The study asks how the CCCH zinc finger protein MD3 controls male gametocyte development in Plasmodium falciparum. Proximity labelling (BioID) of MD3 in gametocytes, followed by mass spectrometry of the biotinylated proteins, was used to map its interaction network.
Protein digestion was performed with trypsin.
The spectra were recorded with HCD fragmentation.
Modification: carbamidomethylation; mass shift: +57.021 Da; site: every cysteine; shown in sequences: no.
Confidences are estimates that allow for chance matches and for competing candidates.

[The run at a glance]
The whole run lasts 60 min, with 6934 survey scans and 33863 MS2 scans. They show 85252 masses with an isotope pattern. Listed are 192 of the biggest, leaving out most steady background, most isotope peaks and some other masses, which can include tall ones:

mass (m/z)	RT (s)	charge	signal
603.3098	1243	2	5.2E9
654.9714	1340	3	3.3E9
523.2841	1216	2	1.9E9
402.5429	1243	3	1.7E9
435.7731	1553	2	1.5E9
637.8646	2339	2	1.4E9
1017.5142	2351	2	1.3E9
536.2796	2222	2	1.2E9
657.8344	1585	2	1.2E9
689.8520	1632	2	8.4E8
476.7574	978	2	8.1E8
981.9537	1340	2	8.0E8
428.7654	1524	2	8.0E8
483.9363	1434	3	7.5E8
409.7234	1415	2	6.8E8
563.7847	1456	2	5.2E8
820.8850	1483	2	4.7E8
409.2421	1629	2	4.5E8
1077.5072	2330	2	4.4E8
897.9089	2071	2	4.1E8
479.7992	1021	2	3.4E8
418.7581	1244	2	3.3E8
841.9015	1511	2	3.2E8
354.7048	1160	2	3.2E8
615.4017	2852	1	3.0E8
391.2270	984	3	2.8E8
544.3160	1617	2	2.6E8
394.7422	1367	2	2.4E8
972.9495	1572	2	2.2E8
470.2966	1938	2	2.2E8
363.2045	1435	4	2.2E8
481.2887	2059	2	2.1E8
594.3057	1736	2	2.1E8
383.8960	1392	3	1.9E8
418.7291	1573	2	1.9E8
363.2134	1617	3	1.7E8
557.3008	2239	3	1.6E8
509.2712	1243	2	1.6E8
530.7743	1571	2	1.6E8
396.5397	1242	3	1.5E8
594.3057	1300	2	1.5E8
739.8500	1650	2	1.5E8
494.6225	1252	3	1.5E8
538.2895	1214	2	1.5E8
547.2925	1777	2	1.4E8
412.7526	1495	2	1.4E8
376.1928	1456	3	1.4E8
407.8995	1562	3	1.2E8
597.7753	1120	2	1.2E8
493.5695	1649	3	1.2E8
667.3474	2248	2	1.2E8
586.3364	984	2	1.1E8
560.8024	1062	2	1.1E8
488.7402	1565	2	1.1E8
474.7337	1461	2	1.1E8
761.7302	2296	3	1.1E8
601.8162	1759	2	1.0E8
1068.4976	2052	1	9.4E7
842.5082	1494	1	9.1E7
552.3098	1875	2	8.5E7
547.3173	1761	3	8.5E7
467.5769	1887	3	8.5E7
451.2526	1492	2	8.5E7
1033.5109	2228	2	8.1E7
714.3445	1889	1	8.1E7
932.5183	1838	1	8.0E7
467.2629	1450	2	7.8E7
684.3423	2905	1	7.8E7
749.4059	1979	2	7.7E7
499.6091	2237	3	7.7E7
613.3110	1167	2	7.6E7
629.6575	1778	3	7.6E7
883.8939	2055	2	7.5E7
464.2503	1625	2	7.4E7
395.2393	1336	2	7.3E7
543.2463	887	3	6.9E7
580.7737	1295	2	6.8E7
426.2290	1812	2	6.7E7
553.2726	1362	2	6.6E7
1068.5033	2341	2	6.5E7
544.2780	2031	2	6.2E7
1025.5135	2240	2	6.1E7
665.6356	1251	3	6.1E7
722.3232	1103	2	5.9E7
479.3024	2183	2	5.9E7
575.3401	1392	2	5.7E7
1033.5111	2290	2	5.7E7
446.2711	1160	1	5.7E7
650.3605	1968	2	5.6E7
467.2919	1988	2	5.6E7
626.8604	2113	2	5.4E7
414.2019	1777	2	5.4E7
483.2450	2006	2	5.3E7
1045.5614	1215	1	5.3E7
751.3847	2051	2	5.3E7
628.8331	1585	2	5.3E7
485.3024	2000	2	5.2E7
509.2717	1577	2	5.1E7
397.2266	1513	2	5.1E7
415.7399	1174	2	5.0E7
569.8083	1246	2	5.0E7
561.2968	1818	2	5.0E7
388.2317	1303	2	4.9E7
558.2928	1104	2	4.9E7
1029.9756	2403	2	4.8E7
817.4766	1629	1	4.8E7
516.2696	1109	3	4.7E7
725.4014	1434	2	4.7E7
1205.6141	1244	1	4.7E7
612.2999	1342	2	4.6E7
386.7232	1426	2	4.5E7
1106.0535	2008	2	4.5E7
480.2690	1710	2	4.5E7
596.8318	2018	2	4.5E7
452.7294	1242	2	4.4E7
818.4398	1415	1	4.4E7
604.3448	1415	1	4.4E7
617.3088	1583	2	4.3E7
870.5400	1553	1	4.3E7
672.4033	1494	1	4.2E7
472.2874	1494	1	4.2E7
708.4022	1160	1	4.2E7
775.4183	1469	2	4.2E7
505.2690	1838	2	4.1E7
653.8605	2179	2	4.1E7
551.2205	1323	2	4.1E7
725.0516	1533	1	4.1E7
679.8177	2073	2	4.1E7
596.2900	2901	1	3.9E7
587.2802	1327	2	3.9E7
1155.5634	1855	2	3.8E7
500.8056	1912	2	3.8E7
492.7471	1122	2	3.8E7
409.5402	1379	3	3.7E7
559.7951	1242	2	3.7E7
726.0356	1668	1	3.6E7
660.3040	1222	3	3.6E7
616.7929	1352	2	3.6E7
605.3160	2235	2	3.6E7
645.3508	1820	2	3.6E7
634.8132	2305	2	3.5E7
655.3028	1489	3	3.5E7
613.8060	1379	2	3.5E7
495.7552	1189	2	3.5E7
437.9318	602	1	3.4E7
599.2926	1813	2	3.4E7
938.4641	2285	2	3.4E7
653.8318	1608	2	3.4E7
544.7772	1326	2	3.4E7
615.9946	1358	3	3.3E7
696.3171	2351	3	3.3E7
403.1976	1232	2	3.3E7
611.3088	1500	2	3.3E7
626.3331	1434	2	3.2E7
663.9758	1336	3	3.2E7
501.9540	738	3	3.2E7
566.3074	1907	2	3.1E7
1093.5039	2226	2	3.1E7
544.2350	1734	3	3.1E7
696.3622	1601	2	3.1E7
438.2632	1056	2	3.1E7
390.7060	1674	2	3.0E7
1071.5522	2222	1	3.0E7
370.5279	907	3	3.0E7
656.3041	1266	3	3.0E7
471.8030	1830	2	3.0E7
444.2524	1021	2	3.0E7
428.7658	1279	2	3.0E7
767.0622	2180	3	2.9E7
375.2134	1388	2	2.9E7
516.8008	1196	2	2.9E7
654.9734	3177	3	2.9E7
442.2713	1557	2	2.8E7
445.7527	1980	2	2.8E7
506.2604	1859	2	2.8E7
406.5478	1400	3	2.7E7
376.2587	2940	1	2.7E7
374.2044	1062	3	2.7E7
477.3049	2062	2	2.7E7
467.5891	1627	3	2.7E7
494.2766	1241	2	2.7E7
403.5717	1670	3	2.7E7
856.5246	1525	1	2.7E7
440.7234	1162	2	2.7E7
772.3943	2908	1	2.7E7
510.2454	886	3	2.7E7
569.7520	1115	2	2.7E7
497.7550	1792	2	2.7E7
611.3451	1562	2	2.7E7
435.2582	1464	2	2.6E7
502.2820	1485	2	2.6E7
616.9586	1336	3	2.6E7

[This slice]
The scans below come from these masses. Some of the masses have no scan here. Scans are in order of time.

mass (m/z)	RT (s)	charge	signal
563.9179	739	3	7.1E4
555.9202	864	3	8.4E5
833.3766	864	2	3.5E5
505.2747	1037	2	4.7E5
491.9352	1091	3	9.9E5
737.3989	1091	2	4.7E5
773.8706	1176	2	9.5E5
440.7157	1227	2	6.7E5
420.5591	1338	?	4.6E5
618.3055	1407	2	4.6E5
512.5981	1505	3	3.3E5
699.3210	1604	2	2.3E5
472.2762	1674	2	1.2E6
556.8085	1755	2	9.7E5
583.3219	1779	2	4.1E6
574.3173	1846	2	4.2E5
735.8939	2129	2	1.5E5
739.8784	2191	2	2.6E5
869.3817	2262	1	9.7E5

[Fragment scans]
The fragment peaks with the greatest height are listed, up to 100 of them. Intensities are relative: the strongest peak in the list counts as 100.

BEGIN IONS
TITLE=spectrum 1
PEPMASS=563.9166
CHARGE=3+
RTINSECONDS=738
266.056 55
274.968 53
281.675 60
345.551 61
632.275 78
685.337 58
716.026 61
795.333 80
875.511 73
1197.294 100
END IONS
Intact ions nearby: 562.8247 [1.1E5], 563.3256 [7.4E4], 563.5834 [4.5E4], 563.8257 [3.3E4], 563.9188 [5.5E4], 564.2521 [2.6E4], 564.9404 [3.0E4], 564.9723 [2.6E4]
Putative peptide: EGHKNDNVYNNNDR via the M+1 peak
How sure: 0.55
Peak labels:
| m/z | ion |
|---|---|
| 632.28 | y5 |
| 795.33 | b7 |

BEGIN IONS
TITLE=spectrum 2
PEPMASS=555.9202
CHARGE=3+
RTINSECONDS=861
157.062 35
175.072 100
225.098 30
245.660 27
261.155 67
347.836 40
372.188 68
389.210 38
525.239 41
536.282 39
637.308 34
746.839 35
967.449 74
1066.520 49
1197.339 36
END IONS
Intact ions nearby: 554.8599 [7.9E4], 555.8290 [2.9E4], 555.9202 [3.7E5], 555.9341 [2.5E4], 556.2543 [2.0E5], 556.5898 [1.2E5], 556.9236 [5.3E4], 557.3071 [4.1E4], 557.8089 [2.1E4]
Putative peptide: SSSNSHVESNTFQNK
How sure: 0.90
Peak labels:
| m/z | ion |
|---|---|
| 157.06 | b2-H2O |
| 175.07 | b2 |
| 225.10 | internal-SH |
| 261.16 | y2 |
| 372.19 | y3-NH3 |
| 389.21 | y3 |
| 525.24 | y9-NH3++ |
| 536.28 | y4 |
| 967.45 | y8 |
| 1066.52 | y9 |

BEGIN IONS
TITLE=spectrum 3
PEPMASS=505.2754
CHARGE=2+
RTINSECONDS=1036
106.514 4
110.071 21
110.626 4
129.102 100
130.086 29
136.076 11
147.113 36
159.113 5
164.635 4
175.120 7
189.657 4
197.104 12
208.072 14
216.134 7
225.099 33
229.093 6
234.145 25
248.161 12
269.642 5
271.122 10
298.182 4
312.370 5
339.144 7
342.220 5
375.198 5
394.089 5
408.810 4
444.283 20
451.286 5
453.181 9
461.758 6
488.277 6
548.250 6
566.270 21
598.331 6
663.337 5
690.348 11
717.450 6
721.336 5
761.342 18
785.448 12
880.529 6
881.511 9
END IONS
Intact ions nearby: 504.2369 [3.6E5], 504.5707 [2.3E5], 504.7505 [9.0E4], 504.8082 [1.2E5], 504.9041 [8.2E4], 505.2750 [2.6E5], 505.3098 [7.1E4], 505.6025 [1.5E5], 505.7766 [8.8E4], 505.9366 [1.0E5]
Putative peptide: SHNNLPISK
How sure: 0.99
Peak labels:
| m/z | ion |
|---|---|
| 110.07 | H immonium |
| 129.10 | y1-H2O |
| 130.09 | y1-NH3 |
| 147.11 | y1 |
| 197.10 | a2 |
| 216.13 | y2-H2O |
| 225.10 | b2 |
| 229.09 | internal-NN |
| 234.15 | y2 |
| 339.14 | b3 |
| 444.28 | y4 |
| 453.18 | b4 |
| 461.76 | y8++ |
| 548.25 | b5-H2O |
| 566.27 | b5 |
| 785.45 | y7 |

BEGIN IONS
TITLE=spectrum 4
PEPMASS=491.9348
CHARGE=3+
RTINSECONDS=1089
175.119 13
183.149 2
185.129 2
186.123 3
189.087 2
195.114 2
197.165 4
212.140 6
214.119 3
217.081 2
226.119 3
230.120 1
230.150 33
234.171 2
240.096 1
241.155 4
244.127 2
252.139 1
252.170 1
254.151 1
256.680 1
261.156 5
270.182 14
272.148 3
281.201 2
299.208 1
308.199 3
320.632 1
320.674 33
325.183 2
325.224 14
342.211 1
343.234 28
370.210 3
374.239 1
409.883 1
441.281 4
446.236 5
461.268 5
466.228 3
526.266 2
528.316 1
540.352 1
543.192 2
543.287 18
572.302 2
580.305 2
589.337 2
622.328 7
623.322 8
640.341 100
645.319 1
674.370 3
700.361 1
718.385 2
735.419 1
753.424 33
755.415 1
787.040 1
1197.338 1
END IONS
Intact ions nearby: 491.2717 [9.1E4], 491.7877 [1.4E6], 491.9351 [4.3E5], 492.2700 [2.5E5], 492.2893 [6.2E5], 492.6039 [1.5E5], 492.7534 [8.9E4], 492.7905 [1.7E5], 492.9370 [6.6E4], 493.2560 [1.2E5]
Putative peptide: VKNVVSEEQSINK
How sure: 0.90
Peak labels:
| m/z | ion |
|---|---|
| 212.14 | b4-H2O++ |
| 244.13 | y2-NH3 |
| 261.16 | y2 |
| 325.18 | b3-NH3 |
| 342.21 | b3 |
| 370.21 | b7-NH3++ |
| 374.24 | y3 |
| 441.28 | b4 |
| 461.27 | y4 |
| 540.35 | b5 |
| 572.30 | y5-NH3 |
| 589.34 | y5 |
| 700.36 | y6-H2O |
| 718.39 | y6 |
Another precursor seems to contribute: TKLPPGVDR/2 at m/z 491.79, with y1 175.12, b2 230.15, b3 343.23, y4 446.24, y5 543.29, y6 640.34, y7 753.42

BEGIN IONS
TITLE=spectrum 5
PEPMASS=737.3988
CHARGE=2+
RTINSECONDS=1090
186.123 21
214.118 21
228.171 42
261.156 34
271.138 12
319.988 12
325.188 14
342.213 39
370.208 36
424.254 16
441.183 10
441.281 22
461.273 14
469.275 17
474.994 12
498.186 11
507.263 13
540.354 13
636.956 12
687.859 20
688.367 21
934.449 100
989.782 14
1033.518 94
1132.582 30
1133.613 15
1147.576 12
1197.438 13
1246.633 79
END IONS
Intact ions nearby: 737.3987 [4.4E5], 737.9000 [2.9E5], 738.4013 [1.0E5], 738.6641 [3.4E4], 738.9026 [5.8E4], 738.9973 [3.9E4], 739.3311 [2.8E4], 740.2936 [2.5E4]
Same neutral mass as scan 4, at another charge and at about the same time. Shared peaks include scan 4's b3, b4, b5, y2 and y4.
Putative peptide: VKNVVSEEQSINK
How sure: 0.99
Peak labels:
| m/z | ion |
|---|---|
| 186.12 | internal-NV-CO |
| 214.12 | internal-NV |
| 228.17 | b2 |
| 261.16 | y2 |
| 325.19 | b3-NH3 |
| 342.21 | b3 |
| 370.21 | b7-NH3++ |
| 424.25 | b4-NH3 |
| 441.28 | b4 |
| 461.27 | y4 |
| 507.26 | b9++ |
| 540.35 | b5 |
| 687.86 | y12++ |
| 688.37 | y12++ isotope |
| 934.45 | y8 |
| 1033.52 | y9 |
| 1132.58 | y10 |
| 1246.63 | y11 |

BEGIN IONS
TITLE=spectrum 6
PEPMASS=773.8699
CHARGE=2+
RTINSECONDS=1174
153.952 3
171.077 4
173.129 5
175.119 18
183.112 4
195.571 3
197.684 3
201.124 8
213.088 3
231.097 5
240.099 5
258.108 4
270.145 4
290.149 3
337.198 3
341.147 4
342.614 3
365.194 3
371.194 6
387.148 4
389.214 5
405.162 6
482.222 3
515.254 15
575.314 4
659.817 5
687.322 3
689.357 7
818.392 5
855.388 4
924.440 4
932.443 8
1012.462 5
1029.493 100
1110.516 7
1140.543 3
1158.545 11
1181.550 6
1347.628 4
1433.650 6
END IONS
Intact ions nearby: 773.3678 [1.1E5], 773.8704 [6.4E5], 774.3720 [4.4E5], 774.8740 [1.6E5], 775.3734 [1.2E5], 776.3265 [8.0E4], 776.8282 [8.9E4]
Putative peptide: ISSTEPNENSVVDR
How sure: 0.99
Peak labels:
| m/z | ion |
|---|---|
| 173.13 | a2 |
| 175.12 | y1 |
| 183.11 | b2-H2O |
| 201.12 | b2 |
| 213.09 | internal-TE-H2O |
| 231.10 | internal-TE |
| 270.15 | b3-H2O |
| 290.15 | y2 |
| 341.15 | internal-EPN |
| 371.19 | b4-H2O |
| 389.21 | y3 |
| 405.16 | internal-SSTE |
| 515.25 | y9++ |
| 575.31 | y5 |
| 689.36 | y6 |
| 932.44 | y8 |
| 1012.46 | y9-NH3 |
| 1029.49 | y9 |
| 1433.65 | y13 |

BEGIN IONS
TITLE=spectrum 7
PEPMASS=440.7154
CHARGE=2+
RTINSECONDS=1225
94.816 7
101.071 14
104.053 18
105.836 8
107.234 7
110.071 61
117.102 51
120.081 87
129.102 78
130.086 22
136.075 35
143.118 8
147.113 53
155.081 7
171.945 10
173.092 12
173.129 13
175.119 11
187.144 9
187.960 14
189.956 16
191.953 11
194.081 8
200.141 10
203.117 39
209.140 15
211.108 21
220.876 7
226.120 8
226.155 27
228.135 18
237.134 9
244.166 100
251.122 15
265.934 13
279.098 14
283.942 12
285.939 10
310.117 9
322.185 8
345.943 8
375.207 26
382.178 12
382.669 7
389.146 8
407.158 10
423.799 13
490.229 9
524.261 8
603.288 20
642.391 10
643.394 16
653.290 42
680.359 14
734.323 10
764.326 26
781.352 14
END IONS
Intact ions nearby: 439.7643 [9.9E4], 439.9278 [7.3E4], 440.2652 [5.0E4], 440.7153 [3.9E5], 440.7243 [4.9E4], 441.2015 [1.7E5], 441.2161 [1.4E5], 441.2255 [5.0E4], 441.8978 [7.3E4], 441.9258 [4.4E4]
Putative peptide: VQYDMPK
How sure: 0.99
Peak labels:
| m/z | ion |
|---|---|
| 101.07 | Q immonium |
| 104.05 | M immonium |
| 129.10 | y1-H2O |
| 130.09 | y1-NH3 |
| 136.08 | Y immonium |
| 147.11 | y1 |
| 200.14 | a2 |
| 211.11 | b2-NH3 |
| 226.16 | y2-H2O |
| 228.14 | b2 |
| 244.17 | y2 |
| 375.21 | y3 |
| 382.18 | y6-H2O++ |
| 382.67 | y6-NH3++ |
| 407.16 | internal-QYD |
| 490.23 | y4 |
| 653.29 | y5 |
| 734.32 | b6 |
| 764.33 | y6-NH3 |
| 781.35 | y6 |

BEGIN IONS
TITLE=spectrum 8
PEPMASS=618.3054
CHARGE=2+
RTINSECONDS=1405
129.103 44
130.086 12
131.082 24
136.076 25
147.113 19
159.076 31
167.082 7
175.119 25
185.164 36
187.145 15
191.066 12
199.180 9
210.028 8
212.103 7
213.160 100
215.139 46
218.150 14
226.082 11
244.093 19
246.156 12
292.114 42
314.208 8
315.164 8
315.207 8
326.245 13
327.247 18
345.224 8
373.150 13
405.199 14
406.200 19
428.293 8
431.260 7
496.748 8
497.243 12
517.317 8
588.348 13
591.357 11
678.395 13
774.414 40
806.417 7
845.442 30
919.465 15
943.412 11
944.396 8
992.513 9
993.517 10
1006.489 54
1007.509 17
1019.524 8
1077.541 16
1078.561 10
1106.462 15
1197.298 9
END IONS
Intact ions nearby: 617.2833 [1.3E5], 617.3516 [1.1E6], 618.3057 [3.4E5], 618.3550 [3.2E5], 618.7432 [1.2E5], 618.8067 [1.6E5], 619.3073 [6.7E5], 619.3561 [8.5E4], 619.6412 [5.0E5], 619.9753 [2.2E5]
Putative peptide: ASASD[-18.0106]GSSFVVAR
How sure: 0.65
Could also be: ASASDGS[-18.0106]SFVVAR (confidence 0.20)
The doubt is over which residue is modified.
Peak labels under the best match:
| m/z | ion |
|---|---|
| 131.08 | a2 |
| 159.08 | b2 |
| 175.12 | y1 |
| 212.10 | b3-H2O |
| 246.16 | y2 |
| 345.22 | y3 |
| 591.36 | y5 |
| 678.40 | y6 |
| 919.47 | y9 |
| 1006.49 | y10 |
| 1077.54 | y11 |
Another precursor seems to contribute: ENFAGEATLQR/2 at m/z 618.30, with b2 244.09, y5 588.35, y7 774.41, y8 845.44, y9 992.51

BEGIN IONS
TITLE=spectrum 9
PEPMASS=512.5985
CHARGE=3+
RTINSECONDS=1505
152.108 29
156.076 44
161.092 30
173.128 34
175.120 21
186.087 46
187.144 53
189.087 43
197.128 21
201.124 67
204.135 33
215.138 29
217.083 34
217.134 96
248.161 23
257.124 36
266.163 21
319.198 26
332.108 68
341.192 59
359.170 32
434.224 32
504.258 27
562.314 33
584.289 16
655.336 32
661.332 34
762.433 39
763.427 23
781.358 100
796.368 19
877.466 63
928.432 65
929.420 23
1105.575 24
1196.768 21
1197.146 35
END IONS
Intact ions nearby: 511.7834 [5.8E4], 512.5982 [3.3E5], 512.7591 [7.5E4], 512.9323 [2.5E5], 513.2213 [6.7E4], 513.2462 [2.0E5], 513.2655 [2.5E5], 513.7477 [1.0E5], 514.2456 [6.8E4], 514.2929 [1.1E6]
Putative peptide: LTSEDLDSIKDATK
How sure: 0.99
Peak labels:
| m/z | ion |
|---|---|
| 187.14 | a2 |
| 197.13 | b2-H2O |
| 215.14 | b2 |
| 248.16 | y2 |
| 319.20 | y3 |
| 332.11 | internal-SED |
| 434.22 | y4 |
| 562.31 | y5 |
| 661.33 | y12++ |
| 762.43 | y7 |
| 877.47 | y8 |
| 1105.58 | y10 |

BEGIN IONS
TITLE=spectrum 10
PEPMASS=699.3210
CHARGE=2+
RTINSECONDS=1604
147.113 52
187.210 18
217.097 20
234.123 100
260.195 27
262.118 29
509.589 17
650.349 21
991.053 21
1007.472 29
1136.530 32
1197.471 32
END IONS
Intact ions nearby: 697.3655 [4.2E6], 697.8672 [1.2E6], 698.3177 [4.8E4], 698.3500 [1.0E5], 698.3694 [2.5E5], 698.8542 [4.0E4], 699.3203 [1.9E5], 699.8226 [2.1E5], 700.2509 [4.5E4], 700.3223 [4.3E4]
Putative peptide: NFENNENEFIK
How sure: 0.99
Peak labels:
| m/z | ion |
|---|---|
| 147.11 | y1 |
| 234.12 | a2 |
| 260.20 | y2 |
| 262.12 | b2 |
| 650.35 | y5 |
| 1007.47 | y8 |
| 1136.53 | y9 |

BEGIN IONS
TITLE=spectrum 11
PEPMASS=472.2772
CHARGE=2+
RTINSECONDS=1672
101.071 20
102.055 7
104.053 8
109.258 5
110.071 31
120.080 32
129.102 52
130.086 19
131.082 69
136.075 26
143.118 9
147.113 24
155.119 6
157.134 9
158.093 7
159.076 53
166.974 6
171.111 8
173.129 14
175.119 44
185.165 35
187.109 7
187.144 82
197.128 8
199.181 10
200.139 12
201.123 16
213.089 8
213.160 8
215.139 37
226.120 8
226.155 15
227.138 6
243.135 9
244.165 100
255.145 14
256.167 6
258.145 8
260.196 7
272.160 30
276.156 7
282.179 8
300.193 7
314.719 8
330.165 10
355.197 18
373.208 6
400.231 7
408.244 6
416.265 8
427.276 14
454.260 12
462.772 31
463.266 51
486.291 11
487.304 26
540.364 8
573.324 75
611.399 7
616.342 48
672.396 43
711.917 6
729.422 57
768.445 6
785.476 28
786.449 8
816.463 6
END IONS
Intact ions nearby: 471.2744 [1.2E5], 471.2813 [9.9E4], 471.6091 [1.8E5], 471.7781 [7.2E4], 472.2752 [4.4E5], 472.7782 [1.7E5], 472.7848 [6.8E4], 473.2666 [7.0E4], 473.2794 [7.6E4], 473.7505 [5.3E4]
Putative peptide: SALVSLEPK
How sure: 0.99
Peak labels:
| m/z | ion |
|---|---|
| 102.06 | E immonium |
| 129.10 | y1-H2O |
| 130.09 | y1-NH3 |
| 131.08 | a2 |
| 147.11 | y1 |
| 159.08 | b2 |
| 226.16 | y2-H2O |
| 227.14 | y2-NH3 |
| 244.17 | y2 |
| 272.16 | b3 |
| 282.18 | internal-LVS-H2O |
| 300.19 | internal-LVS |
| 330.17 | internal-SLE |
| 355.20 | y3-H2O |
| 373.21 | y3 |
| 486.29 | y4 |
| 573.32 | y5 |
| 672.40 | y6 |
| 768.45 | y7-NH3 |
| 785.48 | y7 |

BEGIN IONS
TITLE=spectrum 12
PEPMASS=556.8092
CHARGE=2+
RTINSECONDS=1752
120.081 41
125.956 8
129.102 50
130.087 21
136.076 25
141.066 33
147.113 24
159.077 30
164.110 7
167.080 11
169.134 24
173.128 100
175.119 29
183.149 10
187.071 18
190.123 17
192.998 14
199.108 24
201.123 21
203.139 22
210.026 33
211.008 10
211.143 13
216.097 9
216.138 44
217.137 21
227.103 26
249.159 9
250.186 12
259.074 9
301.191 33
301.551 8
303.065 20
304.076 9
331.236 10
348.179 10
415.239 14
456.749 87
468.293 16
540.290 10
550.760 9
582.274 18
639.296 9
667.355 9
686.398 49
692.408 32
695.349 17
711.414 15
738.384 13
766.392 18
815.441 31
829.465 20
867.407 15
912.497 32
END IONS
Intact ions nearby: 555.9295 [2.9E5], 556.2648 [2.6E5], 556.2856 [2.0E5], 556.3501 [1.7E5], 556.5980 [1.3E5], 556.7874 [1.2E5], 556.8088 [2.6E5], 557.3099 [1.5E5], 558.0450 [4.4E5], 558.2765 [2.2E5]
Putative peptide: SLPEAFHLAK
How sure: 0.99
Peak labels:
| m/z | ion |
|---|---|
| 120.08 | F immonium |
| 129.10 | y1-H2O |
| 130.09 | y1-NH3 |
| 147.11 | y1 |
| 173.13 | a2 |
| 201.12 | b2 |
| 331.24 | y3 |
| 456.75 | y8++ |
| 468.29 | y4 |
| 686.40 | y6 |
| 695.35 | internal-PEAFHL |
| 815.44 | y7 |
| 912.50 | y8 |

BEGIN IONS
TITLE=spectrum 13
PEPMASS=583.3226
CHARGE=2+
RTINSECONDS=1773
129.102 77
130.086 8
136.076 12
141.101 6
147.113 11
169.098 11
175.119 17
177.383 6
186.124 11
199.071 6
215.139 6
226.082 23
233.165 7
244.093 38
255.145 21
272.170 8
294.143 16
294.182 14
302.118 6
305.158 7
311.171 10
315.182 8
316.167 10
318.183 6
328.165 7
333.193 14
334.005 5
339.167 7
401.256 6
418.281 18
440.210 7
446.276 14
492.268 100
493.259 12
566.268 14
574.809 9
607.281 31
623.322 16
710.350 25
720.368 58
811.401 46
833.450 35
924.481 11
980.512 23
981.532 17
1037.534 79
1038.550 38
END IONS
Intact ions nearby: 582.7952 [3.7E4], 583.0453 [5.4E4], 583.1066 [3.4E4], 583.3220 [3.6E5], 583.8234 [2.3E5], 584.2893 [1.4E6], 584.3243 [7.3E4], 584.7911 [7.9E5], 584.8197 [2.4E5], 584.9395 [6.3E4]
Putative peptide: KGFILDGYPR
How sure: 0.85
Could also be: KGFLIDGYPR (confidence 0.15)
I/L variants: identical fragment masses.
Peak labels under the best match:
| m/z | ion |
|---|---|
| 136.08 | Y immonium |
| 169.10 | b2-NH3 |
| 175.12 | y1 |
| 186.12 | b2 |
| 255.15 | y2-NH3 |
| 272.17 | y2 |
| 315.18 | b3-H2O |
| 316.17 | b3-NH3 |
| 318.18 | internal-GFI |
| 333.19 | b3 |
| 418.28 | a4 |
| 446.28 | b4 |
| 574.81 | precursor-NH3++ |
| 607.28 | y5 |
| 720.37 | y6 |
| 833.45 | y7 |
| 980.51 | y8 |
| 1037.53 | y9 |

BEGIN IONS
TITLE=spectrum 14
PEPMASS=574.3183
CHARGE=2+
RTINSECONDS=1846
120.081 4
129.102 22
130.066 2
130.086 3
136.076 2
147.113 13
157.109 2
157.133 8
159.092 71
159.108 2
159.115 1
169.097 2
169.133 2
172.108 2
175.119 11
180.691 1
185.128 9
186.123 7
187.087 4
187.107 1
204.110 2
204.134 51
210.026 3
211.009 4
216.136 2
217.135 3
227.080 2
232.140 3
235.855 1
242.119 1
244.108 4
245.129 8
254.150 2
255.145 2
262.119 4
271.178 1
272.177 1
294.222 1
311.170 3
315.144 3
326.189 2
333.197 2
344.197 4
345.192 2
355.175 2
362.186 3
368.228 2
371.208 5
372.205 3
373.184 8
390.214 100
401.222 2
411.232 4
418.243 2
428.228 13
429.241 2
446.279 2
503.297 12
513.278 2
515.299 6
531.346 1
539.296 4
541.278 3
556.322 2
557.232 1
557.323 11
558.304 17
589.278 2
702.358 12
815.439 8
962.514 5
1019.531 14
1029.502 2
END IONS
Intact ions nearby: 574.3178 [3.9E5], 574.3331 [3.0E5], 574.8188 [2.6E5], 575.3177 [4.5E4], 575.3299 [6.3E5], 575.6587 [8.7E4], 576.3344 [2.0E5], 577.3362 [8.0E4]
Putative peptide: KGFILD[-18.0106]GYPR
How sure: 0.40
Peak labels:
| m/z | ion |
|---|---|
| 120.08 | F immonium |
| 136.08 | Y immonium |
| 157.11 | y1-H2O |
| 169.10 | b2-NH3 |
| 175.12 | y1 |
| 186.12 | b2 |
| 255.15 | y2-NH3 |
| 271.18 | b5-H2O++ |
| 272.18 | y2 |
| 333.20 | b3 |
| 446.28 | b4 |
| 589.28 | y5 |
| 702.36 | y6 |
| 815.44 | y7 |
| 962.51 | y8 |
| 1019.53 | y9 |

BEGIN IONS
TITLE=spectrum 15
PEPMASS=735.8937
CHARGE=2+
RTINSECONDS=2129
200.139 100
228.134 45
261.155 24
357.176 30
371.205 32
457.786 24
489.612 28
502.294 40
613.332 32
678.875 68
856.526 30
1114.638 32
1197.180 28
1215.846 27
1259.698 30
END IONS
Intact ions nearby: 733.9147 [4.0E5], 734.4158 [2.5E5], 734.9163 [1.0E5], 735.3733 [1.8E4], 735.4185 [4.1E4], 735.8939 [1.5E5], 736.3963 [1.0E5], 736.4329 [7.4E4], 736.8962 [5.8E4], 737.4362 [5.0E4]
Putative peptide: NLEEEIIQLQNK
How sure: 0.99
Peak labels:
| m/z | ion |
|---|---|
| 200.14 | a2 |
| 228.13 | b2 |
| 261.16 | y2 |
| 357.18 | b3 |
| 371.21 | y3-H2O |
| 502.29 | y4 |
| 613.33 | y5-NH3 |
| 678.88 | y11++ |
| 856.53 | y7 |

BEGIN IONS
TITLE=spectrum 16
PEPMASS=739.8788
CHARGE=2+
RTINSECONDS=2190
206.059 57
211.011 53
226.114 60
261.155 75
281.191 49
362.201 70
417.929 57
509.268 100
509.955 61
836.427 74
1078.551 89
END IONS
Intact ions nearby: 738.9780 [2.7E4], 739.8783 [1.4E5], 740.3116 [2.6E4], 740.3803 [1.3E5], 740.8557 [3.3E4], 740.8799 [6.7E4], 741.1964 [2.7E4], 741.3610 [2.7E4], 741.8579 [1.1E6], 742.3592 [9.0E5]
Putative peptide: SALEELNNVFTNK
How sure: 0.90
Peak labels:
| m/z | ion |
|---|---|
| 261.16 | y2 |
| 362.20 | y3 |
| 509.27 | y4 |
| 836.43 | y7 |
| 1078.55 | y9 |

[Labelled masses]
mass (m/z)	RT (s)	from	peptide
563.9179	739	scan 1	EGHKNDNVYNNNDR via the M+1 peak (uncertain)
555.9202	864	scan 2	SSSNSHVESNTFQNK
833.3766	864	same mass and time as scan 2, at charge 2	SSSNSHVESNTFQNK
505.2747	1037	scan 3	SHNNLPISK
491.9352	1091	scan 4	VKNVVSEEQSINK
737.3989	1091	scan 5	VKNVVSEEQSINK
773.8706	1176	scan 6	ISSTEPNENSVVDR
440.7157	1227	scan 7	VQYDMPK
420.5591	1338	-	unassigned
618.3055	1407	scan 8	ASASD[-18.0106]GSSFVVAR (site uncertain)
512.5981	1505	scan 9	LTSEDLDSIKDATK
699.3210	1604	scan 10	NFENNENEFIK
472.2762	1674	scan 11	SALVSLEPK
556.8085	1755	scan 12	SLPEAFHLAK
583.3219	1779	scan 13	KGFILDGYPR
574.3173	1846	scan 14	KGFILD[-18.0106]GYPR (only a guess)
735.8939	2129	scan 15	NLEEEIIQLQNK
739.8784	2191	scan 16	SALEELNNVFTNK
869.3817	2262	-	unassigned